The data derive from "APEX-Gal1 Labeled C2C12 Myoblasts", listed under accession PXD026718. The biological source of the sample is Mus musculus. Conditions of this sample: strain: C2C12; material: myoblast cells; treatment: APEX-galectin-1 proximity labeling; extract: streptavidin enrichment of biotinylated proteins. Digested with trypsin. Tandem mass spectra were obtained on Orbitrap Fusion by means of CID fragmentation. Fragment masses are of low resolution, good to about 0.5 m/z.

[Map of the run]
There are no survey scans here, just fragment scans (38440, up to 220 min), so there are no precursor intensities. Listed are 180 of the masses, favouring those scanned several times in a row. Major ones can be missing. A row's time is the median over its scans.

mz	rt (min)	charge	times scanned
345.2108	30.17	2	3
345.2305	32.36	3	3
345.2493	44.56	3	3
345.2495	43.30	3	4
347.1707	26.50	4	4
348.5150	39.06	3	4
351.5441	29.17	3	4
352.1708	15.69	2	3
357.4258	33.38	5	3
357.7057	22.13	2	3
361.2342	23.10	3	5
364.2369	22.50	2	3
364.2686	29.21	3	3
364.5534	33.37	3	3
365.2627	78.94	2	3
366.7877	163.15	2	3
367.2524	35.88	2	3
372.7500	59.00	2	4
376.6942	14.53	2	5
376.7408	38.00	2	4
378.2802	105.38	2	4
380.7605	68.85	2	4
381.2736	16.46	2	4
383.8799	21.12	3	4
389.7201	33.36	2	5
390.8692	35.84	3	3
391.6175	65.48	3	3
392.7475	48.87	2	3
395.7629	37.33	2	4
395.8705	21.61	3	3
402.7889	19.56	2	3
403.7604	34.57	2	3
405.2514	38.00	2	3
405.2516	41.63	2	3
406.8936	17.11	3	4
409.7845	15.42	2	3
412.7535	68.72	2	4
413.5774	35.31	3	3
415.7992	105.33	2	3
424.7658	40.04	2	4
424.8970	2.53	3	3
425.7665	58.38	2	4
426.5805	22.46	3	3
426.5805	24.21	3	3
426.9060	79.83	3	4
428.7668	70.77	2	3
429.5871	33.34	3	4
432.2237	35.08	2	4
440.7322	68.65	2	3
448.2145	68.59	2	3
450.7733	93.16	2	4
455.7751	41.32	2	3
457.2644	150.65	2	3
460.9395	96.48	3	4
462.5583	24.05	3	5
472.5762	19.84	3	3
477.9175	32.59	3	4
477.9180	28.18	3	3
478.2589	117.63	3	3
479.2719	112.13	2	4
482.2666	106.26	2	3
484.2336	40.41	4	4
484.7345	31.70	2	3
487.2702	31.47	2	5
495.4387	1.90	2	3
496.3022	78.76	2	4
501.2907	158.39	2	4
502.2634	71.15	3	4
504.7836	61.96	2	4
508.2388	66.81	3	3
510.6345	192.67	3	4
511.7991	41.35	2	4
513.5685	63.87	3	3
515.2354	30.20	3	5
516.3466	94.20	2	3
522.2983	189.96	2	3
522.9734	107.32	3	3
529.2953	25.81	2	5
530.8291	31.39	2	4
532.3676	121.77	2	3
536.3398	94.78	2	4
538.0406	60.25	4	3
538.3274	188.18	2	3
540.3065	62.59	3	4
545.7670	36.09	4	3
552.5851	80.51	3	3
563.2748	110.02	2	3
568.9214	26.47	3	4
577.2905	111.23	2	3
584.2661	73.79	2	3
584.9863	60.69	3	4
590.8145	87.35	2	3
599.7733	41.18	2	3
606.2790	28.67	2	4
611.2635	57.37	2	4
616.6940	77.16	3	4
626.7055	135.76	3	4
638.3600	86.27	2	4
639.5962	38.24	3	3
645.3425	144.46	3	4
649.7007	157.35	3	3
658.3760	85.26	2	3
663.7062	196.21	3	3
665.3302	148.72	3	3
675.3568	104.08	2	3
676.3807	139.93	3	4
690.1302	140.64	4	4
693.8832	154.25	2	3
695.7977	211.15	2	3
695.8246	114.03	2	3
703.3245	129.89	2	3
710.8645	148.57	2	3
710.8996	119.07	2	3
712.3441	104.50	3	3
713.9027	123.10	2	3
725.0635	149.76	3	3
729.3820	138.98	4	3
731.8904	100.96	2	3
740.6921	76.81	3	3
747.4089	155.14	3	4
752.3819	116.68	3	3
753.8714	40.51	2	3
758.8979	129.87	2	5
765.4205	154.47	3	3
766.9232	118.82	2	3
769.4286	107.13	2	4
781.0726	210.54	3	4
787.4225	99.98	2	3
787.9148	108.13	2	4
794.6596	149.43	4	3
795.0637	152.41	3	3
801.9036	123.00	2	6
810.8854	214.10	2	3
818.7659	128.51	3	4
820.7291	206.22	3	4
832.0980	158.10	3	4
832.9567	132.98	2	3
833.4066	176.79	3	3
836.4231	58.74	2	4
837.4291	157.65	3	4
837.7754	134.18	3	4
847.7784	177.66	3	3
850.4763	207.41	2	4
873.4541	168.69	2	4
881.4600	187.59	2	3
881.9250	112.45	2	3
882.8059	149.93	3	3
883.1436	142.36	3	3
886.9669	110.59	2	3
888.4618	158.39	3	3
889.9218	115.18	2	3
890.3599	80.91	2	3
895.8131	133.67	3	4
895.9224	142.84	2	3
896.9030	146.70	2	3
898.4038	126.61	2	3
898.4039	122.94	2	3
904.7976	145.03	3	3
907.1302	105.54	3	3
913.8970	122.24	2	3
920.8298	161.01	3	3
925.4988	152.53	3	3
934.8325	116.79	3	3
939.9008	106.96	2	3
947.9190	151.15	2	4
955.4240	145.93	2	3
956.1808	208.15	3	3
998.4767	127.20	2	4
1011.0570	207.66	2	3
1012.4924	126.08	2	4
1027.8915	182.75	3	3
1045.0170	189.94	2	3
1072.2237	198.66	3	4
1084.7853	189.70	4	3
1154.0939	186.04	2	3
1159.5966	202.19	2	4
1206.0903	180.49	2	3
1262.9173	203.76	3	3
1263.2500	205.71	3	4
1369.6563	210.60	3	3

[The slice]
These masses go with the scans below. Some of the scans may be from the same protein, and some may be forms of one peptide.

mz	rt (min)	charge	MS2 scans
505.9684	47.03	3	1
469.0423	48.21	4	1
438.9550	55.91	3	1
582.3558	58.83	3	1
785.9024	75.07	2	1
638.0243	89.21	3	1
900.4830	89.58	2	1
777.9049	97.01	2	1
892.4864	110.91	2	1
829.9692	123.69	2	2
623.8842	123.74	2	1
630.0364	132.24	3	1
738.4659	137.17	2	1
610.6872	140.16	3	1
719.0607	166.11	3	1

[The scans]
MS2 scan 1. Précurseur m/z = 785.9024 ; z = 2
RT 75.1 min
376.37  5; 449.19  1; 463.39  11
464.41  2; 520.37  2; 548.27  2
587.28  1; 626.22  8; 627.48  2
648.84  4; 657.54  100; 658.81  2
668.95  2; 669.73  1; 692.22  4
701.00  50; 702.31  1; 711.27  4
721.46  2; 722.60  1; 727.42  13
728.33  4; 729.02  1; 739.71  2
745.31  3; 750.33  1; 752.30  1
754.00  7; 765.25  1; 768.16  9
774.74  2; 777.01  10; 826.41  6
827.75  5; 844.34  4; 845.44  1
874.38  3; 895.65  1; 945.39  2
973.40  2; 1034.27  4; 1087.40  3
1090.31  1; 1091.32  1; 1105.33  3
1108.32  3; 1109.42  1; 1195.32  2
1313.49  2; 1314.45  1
Peptide call: AVSPENM(ox)VTYSK(tmt) (very strong)
From: OX-2 membrane glycoprotein (Cd200, O54901)
Peak assignments: y1 376.37, y2 463.39, y2 M+1 464.41, y3 626.22, y9 2+ 657.54, y10 2+ 701.00, y4 727.42, b7 745.31, precursor-H2O 2+ 777.01, b8 844.34, b8 M+1 845.44, y7 1087.40, b10 1108.32, b10 M+1 1109.42

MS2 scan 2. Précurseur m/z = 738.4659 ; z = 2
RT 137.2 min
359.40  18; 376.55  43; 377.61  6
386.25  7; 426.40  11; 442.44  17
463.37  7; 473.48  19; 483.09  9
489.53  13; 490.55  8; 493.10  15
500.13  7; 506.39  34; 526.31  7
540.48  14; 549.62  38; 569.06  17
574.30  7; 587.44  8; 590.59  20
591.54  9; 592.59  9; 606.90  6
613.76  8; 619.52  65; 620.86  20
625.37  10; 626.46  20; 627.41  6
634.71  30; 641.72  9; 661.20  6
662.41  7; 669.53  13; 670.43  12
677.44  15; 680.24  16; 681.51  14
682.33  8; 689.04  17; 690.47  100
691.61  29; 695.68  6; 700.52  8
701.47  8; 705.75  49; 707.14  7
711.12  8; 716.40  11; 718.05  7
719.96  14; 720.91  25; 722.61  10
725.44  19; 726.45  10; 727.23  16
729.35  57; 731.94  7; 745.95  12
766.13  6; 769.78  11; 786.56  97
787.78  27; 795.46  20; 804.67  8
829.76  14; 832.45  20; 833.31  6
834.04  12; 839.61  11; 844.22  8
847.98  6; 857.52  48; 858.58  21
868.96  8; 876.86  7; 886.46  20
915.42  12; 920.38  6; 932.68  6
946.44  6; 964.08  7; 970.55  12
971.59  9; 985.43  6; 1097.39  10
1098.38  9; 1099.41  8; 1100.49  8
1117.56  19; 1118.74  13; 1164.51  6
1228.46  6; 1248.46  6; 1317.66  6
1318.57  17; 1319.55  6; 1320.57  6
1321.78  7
Peptide call: (tmt)-EFIAPVTLK(tmt) (very strong)
From: Procollagen-lysine,2-oxoglutarate 5-dioxygenase 2 (Plod2, Q9R0B9)
Peak assignments: b1 359.40, y1 376.55, y1 M+1 377.61, y2 489.53, b2 506.39, y3 590.59, b3 619.52, b4 690.47, b4 M+1 691.61, precursor-H2O 2+ 729.35, y5 786.56, y6-H2O 839.61, y6 857.52, y6 M+1 858.58, b6 886.46

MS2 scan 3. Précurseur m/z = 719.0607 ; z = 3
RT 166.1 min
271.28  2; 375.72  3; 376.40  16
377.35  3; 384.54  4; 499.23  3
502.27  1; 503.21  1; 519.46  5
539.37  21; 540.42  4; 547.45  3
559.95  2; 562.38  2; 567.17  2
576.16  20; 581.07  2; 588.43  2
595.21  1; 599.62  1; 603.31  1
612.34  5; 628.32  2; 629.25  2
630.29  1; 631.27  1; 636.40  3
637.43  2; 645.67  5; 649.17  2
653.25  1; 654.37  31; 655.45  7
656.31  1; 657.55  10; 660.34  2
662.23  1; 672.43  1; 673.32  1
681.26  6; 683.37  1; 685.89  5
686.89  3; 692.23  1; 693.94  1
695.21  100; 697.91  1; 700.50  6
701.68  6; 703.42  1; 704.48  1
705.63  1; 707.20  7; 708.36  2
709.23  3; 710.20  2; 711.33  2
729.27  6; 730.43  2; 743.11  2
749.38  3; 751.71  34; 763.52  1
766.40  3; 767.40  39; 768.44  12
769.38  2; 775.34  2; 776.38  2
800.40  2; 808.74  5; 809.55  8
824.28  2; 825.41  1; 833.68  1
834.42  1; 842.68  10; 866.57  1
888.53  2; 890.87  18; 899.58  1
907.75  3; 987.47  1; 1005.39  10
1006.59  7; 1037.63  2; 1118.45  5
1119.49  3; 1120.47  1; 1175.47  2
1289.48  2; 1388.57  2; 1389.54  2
Peptide call: EVIC(cam)QVLYLGNVIDYK(tmt) (very strong)
From: OX-2 membrane glycoprotein (Cd200, O54901)
Peak assignments: y1 376.40, y1 M+1 377.35, y7 2+ 519.46, y2 539.37, y2 M+1 540.42, b9 2+ 559.95, y8 2+ 576.16, b5-H2O 612.34, y3 654.37, y3 M+1 655.45, y9 2+ 657.55, b12-H2O 2+ 685.89, b12 2+ 695.21, b6 729.27, b6 M+1 730.43, y4-H2O 749.38, b13 2+ 751.71, y4 767.40, y4 M+1 768.44, b7 842.68, b15 2+ 890.87, y13 2+ 907.75, b8 1005.39, b9 1118.45, b9 M+1 1119.49, b12 1388.57, b12 M+1 1389.54

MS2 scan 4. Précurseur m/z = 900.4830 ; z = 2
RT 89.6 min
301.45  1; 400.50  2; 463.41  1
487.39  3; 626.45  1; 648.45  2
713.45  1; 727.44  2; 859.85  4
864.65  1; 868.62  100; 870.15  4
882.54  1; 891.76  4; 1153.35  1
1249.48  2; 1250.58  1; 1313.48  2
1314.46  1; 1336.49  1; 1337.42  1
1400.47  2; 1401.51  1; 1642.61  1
Against scan 1, this peptide measures about 229.16 Da heavier. Shared peaks include scan 1's y2, y3 and y4.
Peptide call: (tmt)-AVSPENM(ox)VTYSK(tmt) (strong)
From: OX-2 membrane glycoprotein (Cd200, O54901)
Peak assignments: b2 400.50, y2 463.41, b3 487.39, y3 626.45, b5 713.45, y4 727.44, precursor-H2O 2+ 891.76, y9 1313.48, y9 M+1 1314.46, y10 1400.47, y10 M+1 1401.51

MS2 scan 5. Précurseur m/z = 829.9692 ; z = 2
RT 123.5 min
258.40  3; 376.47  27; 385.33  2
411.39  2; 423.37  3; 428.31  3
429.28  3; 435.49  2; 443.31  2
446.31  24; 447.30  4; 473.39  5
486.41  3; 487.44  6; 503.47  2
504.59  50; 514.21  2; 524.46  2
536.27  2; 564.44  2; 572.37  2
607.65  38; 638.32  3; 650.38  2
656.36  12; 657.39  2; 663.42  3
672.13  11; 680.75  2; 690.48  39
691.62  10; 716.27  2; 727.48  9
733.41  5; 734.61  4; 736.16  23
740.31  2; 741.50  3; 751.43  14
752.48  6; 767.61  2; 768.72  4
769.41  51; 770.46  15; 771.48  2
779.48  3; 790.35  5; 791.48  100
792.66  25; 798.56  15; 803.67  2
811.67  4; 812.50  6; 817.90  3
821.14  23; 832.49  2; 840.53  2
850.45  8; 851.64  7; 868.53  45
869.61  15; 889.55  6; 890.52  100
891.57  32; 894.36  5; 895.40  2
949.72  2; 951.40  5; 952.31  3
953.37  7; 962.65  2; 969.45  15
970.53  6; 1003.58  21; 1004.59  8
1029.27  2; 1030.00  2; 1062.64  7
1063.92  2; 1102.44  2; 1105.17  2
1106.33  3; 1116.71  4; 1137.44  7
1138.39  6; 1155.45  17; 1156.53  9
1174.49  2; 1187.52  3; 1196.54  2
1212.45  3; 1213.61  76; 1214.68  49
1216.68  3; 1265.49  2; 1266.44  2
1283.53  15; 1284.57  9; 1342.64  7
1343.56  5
Peptide call: TSQEPLIVTWQK(tmt) (very strong)
From: OX-2 membrane glycoprotein (Cd200, O54901)
Peak assignments: y1 376.47, b4-H2O 428.31, b4 446.31, b4 M+1 447.30, y2-H2O 486.41, y2 504.59, y8 2+ 607.65, b6-H2O 638.32, b6 656.36, b6 M+1 657.39, y9 2+ 672.13, y3 690.48, y3 M+1 691.62, y10 2+ 736.16, b7-H2O 751.43, b7 769.41, b7 M+1 770.46, y4 791.48, y4 M+1 792.66, precursor-H2O 2+ 821.14, b8-H2O 850.45, b8 868.53, b8 M+1 869.61, y5 890.52, y5 M+1 891.57, b9 969.45, b9 M+1 970.53, y6 1003.58, y6 M+1 1004.59, y7 1116.71, b10 1155.45, b10 M+1 1156.53, y8 1213.61, y8 M+1 1214.68, b11 1283.53, b11 M+1 1284.57

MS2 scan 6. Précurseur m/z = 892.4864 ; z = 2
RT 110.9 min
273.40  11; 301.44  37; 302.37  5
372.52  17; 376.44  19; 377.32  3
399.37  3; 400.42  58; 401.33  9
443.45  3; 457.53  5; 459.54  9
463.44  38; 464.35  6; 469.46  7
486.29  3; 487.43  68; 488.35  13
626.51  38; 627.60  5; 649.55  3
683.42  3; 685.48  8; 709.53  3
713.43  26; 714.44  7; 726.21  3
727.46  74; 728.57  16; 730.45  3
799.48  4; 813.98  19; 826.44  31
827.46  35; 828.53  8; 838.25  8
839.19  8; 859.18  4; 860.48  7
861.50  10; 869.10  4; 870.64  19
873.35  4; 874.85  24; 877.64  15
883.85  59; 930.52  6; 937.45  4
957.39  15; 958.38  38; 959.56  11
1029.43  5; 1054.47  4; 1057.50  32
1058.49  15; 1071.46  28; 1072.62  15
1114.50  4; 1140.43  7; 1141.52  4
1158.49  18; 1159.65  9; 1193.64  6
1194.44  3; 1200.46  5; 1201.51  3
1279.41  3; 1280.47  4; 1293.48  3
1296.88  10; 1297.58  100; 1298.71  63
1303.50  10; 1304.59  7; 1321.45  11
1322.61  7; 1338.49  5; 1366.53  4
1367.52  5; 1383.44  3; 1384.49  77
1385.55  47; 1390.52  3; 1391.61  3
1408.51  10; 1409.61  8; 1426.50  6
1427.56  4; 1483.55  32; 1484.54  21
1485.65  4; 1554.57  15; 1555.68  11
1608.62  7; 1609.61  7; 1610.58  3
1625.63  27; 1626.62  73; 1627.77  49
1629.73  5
Relative to scan 4, the neutral mass is about 15.99 Da lighter. Recurring here: scan 4's b2, b3, b5, y2, y3 and y4. Shifted by that mass: scan 4's y9 to 1297.58, y10 to 1384.49.
Peptide call: (tmt)-AVSPENMVTYSK(tmt) (very strong)
From: OX-2 membrane glycoprotein (Cd200, O54901)
Peak assignments: a1 273.40, b1 301.44, a2 372.52, y1 376.44, y1 M+1 377.32, b2 400.42, b2 M+1 401.33, a3 459.54, y2 463.44, y2 M+1 464.35, b3-H2O 469.46, b3 487.43, b3 M+1 488.35, y3 626.51, y3 M+1 627.60, y9 2+ 649.55, a5 685.48, y4-H2O 709.53, b5 713.43, b5 M+1 714.44, y4 727.46, y4 M+1 728.57, a6 799.48, y5 826.44, b6 827.46, b6 M+1 828.53, precursor-H2O 2+ 883.85, a7 930.52, y6 957.39, b7 958.38, b7 M+1 959.56, y7-NH3 1054.47, b8 1057.50, b8 M+1 1058.49, y7 1071.46, y7 M+1 1072.62, b9 1158.49, b9 M+1 1159.65, y9 1297.58, y9 M+1 1298.71, b10-H2O 1303.50, b10 1321.45, b10 M+1 1322.61, y10 1384.49, y10 M+1 1385.55, b11 1408.51, b11 M+1 1409.61, y11 1483.55, y11 M+1 1484.54

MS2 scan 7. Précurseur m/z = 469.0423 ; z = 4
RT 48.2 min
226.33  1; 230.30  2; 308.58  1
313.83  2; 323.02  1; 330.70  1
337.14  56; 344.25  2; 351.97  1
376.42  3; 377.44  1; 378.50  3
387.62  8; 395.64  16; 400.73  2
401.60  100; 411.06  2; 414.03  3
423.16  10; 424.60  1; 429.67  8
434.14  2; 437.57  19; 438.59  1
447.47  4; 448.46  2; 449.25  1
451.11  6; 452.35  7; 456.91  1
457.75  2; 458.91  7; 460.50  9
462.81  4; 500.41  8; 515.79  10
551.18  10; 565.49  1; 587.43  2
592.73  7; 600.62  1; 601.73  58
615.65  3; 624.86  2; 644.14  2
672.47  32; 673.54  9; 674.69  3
Peptide call: K(tmt)AASGEAK(tmt)PQAK(tmt) (moderate) or (tmt)-KAASGEAK(tmt)PQAK(tmt) (very weak)
From: Histone H1.2 (H1-2, P15864)
Peak assignments, taking the likeliest candidate: y4 2+ 337.14, y1 376.42, b6 2+ 387.62, b8 3+ or a2 401.60, b7 2+ 423.16, y2 447.47, y5 2+ 515.79, y6 2+ 551.18, b8 2+ 601.73, y7 2+ 615.65, y8 2+ 644.14, y4 672.47, y4 M+1 673.54

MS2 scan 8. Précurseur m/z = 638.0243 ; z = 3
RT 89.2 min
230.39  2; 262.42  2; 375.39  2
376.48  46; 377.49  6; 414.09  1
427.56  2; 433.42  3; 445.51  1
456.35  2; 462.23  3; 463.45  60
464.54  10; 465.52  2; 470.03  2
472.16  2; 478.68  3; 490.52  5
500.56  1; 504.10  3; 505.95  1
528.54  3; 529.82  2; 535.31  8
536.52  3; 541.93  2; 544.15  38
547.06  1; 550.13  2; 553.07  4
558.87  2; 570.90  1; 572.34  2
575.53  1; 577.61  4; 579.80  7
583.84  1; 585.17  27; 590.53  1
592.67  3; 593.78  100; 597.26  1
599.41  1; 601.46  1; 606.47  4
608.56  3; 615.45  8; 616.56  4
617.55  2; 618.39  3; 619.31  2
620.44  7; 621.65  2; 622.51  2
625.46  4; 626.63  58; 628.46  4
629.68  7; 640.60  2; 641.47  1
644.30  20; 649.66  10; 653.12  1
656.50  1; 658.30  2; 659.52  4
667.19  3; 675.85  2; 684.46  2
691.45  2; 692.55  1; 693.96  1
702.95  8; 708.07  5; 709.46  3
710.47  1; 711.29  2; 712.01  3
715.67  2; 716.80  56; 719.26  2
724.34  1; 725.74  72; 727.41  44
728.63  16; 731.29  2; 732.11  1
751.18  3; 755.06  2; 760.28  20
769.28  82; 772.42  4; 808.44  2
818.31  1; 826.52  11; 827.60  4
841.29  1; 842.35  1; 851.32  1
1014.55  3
Relative to scan 6, this peptide measures about 128.09 Da heavier. The peaks in common include that scan's y1, y2, y3, y4, y5 and y9 2+. Moved by the same mass: that scan's b2 to 528.54 (b3 here), b3 to 615.45 (b4 here).
Peptide call: K(tmt)AVSPENMVTYSK(tmt) (moderate) or (tmt)-KAVSPENMVTYSK(tmt) (very weak)
From: OX-2 membrane glycoprotein (Cd200, O54901)
Peak assignments, taking the likeliest candidate: y1 376.48, y1 M+1 377.49, y2 463.45, y2 M+1 464.54, b3 528.54, b8 2+ 544.15, b9 2+ 593.78, b4 615.45, y3 626.63, b10 2+ 644.30, y9 2+ 649.66, y4-H2O 709.46, y4-H2O M+1 710.47, b11 2+ 725.74, y4 727.41, b12 2+ 769.28, y5 826.52, y5 M+1 827.60

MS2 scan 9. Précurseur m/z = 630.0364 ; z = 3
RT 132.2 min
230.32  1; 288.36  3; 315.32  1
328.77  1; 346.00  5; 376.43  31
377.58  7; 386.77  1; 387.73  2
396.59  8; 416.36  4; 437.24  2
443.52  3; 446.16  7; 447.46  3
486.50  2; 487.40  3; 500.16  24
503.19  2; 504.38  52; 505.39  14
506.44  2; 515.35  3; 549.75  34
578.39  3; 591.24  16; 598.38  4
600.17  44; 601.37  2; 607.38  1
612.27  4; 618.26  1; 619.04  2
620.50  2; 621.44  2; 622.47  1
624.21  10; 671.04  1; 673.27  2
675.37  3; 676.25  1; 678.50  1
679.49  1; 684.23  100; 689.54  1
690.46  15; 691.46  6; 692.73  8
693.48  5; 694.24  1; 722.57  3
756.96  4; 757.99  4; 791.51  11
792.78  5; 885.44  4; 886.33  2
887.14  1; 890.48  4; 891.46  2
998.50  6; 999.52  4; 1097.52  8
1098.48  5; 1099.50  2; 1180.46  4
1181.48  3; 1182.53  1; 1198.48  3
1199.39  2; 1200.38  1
Against scan 5, this peptide measures about 229.16 Da heavier. Recurring here: that scan's y1, y2, y3, y4 and y5. Moved by the same mass: scan 5's b4 to 675.37, b6 to 885.44, b7 to 998.50, b8 to 1097.52.
Peptide call: (tmt)-TSQEPLIVTWQK(tmt) (very strong)
From: OX-2 membrane glycoprotein (Cd200, O54901)
Peak assignments: y1 376.43, y1 M+1 377.58, y4 2+ 396.59, b6 2+ 443.52, y2-NH3 487.40, b7 2+ 500.16, y2 504.38, y2 M+1 505.39, b8 2+ 549.75, b9-H2O 2+ or b9-NH3 2+ 591.24, y8-H2O 2+ 598.38, b9 2+ 600.17, precursor-H2O 3+ 624.21, b4 675.37, b4 M+1 676.25, b10-H2O 2+ 684.23, y3 690.46, y3 M+1 691.46, b11 2+ 756.96, y4 791.51, b6 885.44, b6 M+1 886.33, y5 890.48, y5 M+1 891.46, b7 998.50, b7 M+1 999.52, b8 1097.52, b8 M+1 1098.48

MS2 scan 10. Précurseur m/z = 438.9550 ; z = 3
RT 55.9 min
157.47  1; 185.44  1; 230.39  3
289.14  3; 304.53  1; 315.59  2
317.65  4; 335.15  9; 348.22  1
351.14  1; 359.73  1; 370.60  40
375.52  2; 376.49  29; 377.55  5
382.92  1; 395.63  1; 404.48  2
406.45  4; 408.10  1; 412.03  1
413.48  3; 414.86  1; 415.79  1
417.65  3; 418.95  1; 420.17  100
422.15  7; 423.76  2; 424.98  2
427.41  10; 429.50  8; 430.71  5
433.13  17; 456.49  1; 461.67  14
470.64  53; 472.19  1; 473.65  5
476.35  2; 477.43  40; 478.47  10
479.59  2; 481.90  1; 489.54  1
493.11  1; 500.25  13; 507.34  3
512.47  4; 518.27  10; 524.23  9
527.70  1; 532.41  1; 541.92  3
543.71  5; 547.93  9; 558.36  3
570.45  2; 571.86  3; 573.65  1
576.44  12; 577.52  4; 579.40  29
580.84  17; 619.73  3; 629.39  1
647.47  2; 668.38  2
Peptide call: K(tmt)PAAAAVTK(tmt) (strong)
From: Histone H1.2 (H1-2, P15864)
Peak assignments: b5 2+ 335.15, b6 2+ 370.60, y1 376.49, y1 M+1 377.55, b7 2+ 420.17, a2 427.41, precursor-H2O 3+ 433.13, b8-H2O 2+ 461.67, b8 2+ 470.64, y2 477.43, y2 M+1 478.47, y3-H2O 558.36, y3 576.44, y3 M+1 577.52, b4-H2O 579.40, y4 647.47

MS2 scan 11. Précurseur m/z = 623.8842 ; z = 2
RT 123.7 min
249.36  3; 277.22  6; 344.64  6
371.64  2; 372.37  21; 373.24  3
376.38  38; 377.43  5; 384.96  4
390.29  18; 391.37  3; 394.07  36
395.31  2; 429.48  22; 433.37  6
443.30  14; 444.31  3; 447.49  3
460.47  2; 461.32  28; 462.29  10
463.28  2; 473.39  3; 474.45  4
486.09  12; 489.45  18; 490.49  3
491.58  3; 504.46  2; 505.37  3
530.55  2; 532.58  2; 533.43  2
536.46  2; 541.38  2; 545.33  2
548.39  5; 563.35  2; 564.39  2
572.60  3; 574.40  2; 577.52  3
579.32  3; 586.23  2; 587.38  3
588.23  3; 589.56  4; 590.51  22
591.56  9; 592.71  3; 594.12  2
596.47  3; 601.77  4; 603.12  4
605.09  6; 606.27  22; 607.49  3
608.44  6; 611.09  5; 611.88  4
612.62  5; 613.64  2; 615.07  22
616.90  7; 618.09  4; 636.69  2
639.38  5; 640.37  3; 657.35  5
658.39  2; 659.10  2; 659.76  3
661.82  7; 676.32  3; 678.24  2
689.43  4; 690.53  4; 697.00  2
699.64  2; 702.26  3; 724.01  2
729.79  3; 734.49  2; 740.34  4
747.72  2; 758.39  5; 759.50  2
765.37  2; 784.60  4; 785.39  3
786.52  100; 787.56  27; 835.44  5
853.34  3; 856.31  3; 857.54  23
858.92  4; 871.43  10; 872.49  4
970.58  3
Relative to scan 2, the neutral mass is about 229.16 Da lighter. Recurring here: scan 2's y1, y2, y3, y5 and y6. Moved by the same mass: scan 2's b2 to 277.22, b3 to 390.29, b4 to 461.32, b6 to 657.35.
Peptide call: EFIAPVTLK(tmt) (very strong)
From: Procollagen-lysine,2-oxoglutarate 5-dioxygenase 2 (Plod2, Q9R0B9)
Peak assignments: b2 277.22, b3-H2O 372.37, b3-H2O M+1 373.24, y1 376.38, y1 M+1 377.43, b3 390.29, b3 M+1 391.37, y5 2+ 394.07, y6 2+ 429.48, b4-H2O 443.30, b4-H2O M+1 444.31, b4 461.32, b4 M+1 462.29, y7 2+ 486.09, y2 489.45, y2 M+1 490.49, y3 590.51, y3 M+1 591.56, precursor-H2O 2+ 615.07, b6-H2O 639.38, b6 657.35, b6 M+1 658.39, b7 758.39, b7 M+1 759.50, y5 786.52, y5 M+1 787.56, y6 857.54, b8 871.43, b8 M+1 872.49

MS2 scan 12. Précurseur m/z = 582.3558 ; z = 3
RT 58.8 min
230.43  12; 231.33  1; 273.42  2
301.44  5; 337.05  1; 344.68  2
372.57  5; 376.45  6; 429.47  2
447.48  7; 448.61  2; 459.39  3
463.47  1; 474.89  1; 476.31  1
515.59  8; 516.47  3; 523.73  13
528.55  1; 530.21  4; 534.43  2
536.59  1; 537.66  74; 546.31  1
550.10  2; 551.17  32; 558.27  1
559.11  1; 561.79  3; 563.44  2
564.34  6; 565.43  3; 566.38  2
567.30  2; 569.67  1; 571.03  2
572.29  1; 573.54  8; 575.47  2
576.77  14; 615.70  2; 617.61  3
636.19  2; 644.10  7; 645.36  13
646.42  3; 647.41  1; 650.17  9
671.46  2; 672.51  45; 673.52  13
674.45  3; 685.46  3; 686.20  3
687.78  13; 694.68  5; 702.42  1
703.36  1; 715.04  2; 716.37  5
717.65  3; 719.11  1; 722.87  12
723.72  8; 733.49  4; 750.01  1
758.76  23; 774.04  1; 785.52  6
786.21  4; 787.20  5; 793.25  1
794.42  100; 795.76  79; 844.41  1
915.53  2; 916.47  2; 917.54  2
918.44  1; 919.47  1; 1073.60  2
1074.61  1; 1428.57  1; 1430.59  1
Peptide call: (tmt)-AASGEAK(tmt)PQAK(tmt) (very strong)
From: Histone H1.2 (H1-2, P15864)
Peak assignments: b3 2+ 230.43, a1 273.42, b1 301.44, b2 372.57, y1 376.45, y2-H2O 429.47, y2 447.48, y2 M+1 448.61, b3 459.39, y5 2+ 515.59, b7 2+ 537.66, y6 2+ 551.17, precursor-H2O 3+ 576.77, y7 2+ 615.70, y8 2+ 644.10, b5 645.36, b5 M+1 646.42, b9 2+ 650.17, y4 672.51, y4 M+1 673.52, b10 2+ 685.46, y9 2+ 687.78, b6 716.37, y10 2+ 722.87, b7 1073.60, b7 M+1 1074.61

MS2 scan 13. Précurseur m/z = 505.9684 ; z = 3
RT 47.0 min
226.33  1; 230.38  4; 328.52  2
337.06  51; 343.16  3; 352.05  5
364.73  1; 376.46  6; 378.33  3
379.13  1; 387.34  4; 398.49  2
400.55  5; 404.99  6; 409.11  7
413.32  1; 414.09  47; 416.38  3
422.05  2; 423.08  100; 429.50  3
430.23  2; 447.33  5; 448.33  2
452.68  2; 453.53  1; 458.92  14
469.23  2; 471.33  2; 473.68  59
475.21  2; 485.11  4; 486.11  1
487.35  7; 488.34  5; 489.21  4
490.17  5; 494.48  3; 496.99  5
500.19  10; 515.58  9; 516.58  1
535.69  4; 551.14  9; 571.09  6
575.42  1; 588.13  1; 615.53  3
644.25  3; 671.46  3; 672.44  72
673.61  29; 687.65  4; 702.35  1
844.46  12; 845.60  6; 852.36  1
Relative to scan 12, this peptide measures about 229.16 Da lighter. Shared peaks include scan 12's y2, y4, y5 2+, y6 2+, y7 2+ and y9 2+. Moved by the same mass, divided by the ion's charge: scan 12's b6 to 487.35, b7 to 844.46, b7 2+ to 423.08.
Peptide call: AASGEAK(tmt)PQAK(tmt) (very strong)
From: Histone H1.2 (H1-2, P15864)
Peak assignments: y4 2+ 337.06, b7-H2O 2+ or b7-NH3 2+ 414.09, b7 2+ 423.08, y2 447.33, y2 M+1 448.33, y9 3+ 458.92, b6 487.35, precursor-H2O 3+ 500.19, y5 2+ 515.58, y6 2+ 551.14, y7 2+ 615.53, y4 672.44, y4 M+1 673.61, y9 2+ 687.65, b7 844.46, b7 M+1 845.60

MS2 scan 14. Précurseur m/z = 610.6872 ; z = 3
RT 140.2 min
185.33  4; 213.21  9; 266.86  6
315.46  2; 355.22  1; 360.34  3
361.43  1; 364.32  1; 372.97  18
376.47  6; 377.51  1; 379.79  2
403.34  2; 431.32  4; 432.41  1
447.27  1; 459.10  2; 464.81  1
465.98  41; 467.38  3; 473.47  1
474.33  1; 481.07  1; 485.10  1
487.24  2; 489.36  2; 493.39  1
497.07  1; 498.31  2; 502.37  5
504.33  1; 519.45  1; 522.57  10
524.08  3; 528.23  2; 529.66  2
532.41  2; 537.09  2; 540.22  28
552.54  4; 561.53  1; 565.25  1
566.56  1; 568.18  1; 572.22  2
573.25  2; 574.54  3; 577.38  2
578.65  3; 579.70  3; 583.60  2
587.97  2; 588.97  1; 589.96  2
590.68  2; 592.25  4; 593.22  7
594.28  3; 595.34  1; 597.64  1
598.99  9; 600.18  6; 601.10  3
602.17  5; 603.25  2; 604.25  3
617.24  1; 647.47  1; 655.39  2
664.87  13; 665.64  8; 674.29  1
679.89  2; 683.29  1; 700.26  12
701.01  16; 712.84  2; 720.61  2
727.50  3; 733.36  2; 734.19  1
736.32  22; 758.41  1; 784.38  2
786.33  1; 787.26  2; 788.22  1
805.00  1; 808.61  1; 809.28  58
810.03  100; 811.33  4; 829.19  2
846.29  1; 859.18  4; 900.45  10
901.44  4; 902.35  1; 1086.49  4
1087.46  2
Peptide call: IVFAADGLLWPDK(tmt)R (very strong)
From: Procollagen-lysine,2-oxoglutarate 5-dioxygenase 2 (Plod2, Q9R0B9)
Peak assignments: b2 213.21, y2 2+ 266.86, b3 360.34, y4 2+ 372.97, b4 431.32, b4 M+1 432.41, y5 2+ 465.98, b5 502.37, y6 2+ 522.57, y12 3+ 540.22, y9 2+ 664.87, y10 2+ 700.26, y11 2+ 736.32, y12 2+ 809.28, y13 2+ 859.18, b9 900.45, b9 M+1 901.44, b10 1086.49, b10 M+1 1087.46

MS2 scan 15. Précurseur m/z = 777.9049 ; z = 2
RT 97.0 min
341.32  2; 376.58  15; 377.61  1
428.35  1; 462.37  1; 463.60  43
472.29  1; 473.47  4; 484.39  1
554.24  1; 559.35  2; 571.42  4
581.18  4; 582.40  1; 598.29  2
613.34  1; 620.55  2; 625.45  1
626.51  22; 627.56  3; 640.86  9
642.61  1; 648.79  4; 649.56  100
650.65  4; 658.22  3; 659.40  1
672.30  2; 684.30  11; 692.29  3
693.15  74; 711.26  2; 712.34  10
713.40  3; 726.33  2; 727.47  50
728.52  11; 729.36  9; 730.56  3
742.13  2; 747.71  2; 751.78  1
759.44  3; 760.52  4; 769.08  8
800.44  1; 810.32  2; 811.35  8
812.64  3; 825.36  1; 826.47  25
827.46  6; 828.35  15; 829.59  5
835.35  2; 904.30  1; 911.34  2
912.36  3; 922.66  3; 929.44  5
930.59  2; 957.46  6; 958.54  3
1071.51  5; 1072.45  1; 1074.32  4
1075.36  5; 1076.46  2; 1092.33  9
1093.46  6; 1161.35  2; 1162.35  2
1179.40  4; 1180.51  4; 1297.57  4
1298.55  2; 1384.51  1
Relative to scan 6, this peptide measures about 229.16 Da lighter. Recurring here: scan 6's y2, y3, y4, y5, y6, y7, y9 and y9 2+. Shifted by that mass: scan 6's b8 to 828.35, b9 to 929.44, b10 to 1092.33, b11 to 1179.40.
Peptide call: AVSPENMVTYSK(tmt) (very strong)
From: OX-2 membrane glycoprotein (Cd200, O54901)
Peak assignments: y2 463.60, b6-NH3 581.18, y3 626.51, y3 M+1 627.56, y9 2+ 649.56, y10-H2O 2+ or y10-NH3 2+ 684.30, y10 2+ 693.15, b7-H2O 711.26, b7-NH3 712.34, b7-NH3 M+1 713.40, y4 727.47, y4 M+1 728.52, precursor-H2O 2+ 769.08, b8-H2O 810.32, b8-NH3 811.35, y5 826.47, y5 M+1 827.46, b8 828.35, b9-NH3 912.36, b9 929.44, b9 M+1 930.59, y6 957.46, y6 M+1 958.54, y7 1071.51, y7 M+1 1072.45, b10-NH3 1075.36, b10-NH3 M+1 1076.46, b10 1092.33, b10 M+1 1093.46, b11 1179.40, b11 M+1 1180.51, y9 1297.57, y9 M+1 1298.55

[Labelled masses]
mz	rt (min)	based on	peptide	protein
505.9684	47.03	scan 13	AASGEAK(tmt)PQAK(tmt)	H1-2
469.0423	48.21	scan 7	K(tmt)AASGEAK(tmt)PQAK(tmt) (site uncertain)	H1-2
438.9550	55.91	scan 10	K(tmt)PAAAAVTK(tmt)	H1-2
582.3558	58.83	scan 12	(tmt)-AASGEAK(tmt)PQAK(tmt)	H1-2
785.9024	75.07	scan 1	AVSPENM(ox)VTYSK(tmt)	Cd200
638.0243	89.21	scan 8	K(tmt)AVSPENMVTYSK(tmt) (site uncertain)	Cd200
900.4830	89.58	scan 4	(tmt)-AVSPENM(ox)VTYSK(tmt)	Cd200
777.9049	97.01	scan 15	AVSPENMVTYSK(tmt)	Cd200
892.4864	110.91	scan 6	(tmt)-AVSPENMVTYSK(tmt)	Cd200
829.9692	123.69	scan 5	TSQEPLIVTWQK(tmt)	Cd200
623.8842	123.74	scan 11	EFIAPVTLK(tmt)	Plod2
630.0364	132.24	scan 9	(tmt)-TSQEPLIVTWQK(tmt)	Cd200
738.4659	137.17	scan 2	(tmt)-EFIAPVTLK(tmt)	Plod2
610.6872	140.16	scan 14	IVFAADGLLWPDK(tmt)R	Plod2
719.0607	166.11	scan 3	EVIC(cam)QVLYLGNVIDYK(tmt)	Cd200

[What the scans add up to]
- Scans 1, 3, 4, 5, 6, 8, 9 and 15: 4 peptides of OX-2 membrane glycoprotein (Cd200, O54901). These scans cover residues 55-66, 68-80 and 211-226 of its 278 residues.
- Scans 2, 11 and 14: 2 peptides of Procollagen-lysine,2-oxoglutarate 5-dioxygenase 2 (Plod2, Q9R0B9). These scans cover residues 136-149 and 628-636 of its 737 residues.
- Scans 7, 10, 12 and 13: 3 peptides of Histone H1.2 (H1-2, P15864). These scans cover residues 110-121 and 160-168 of its 212 residues.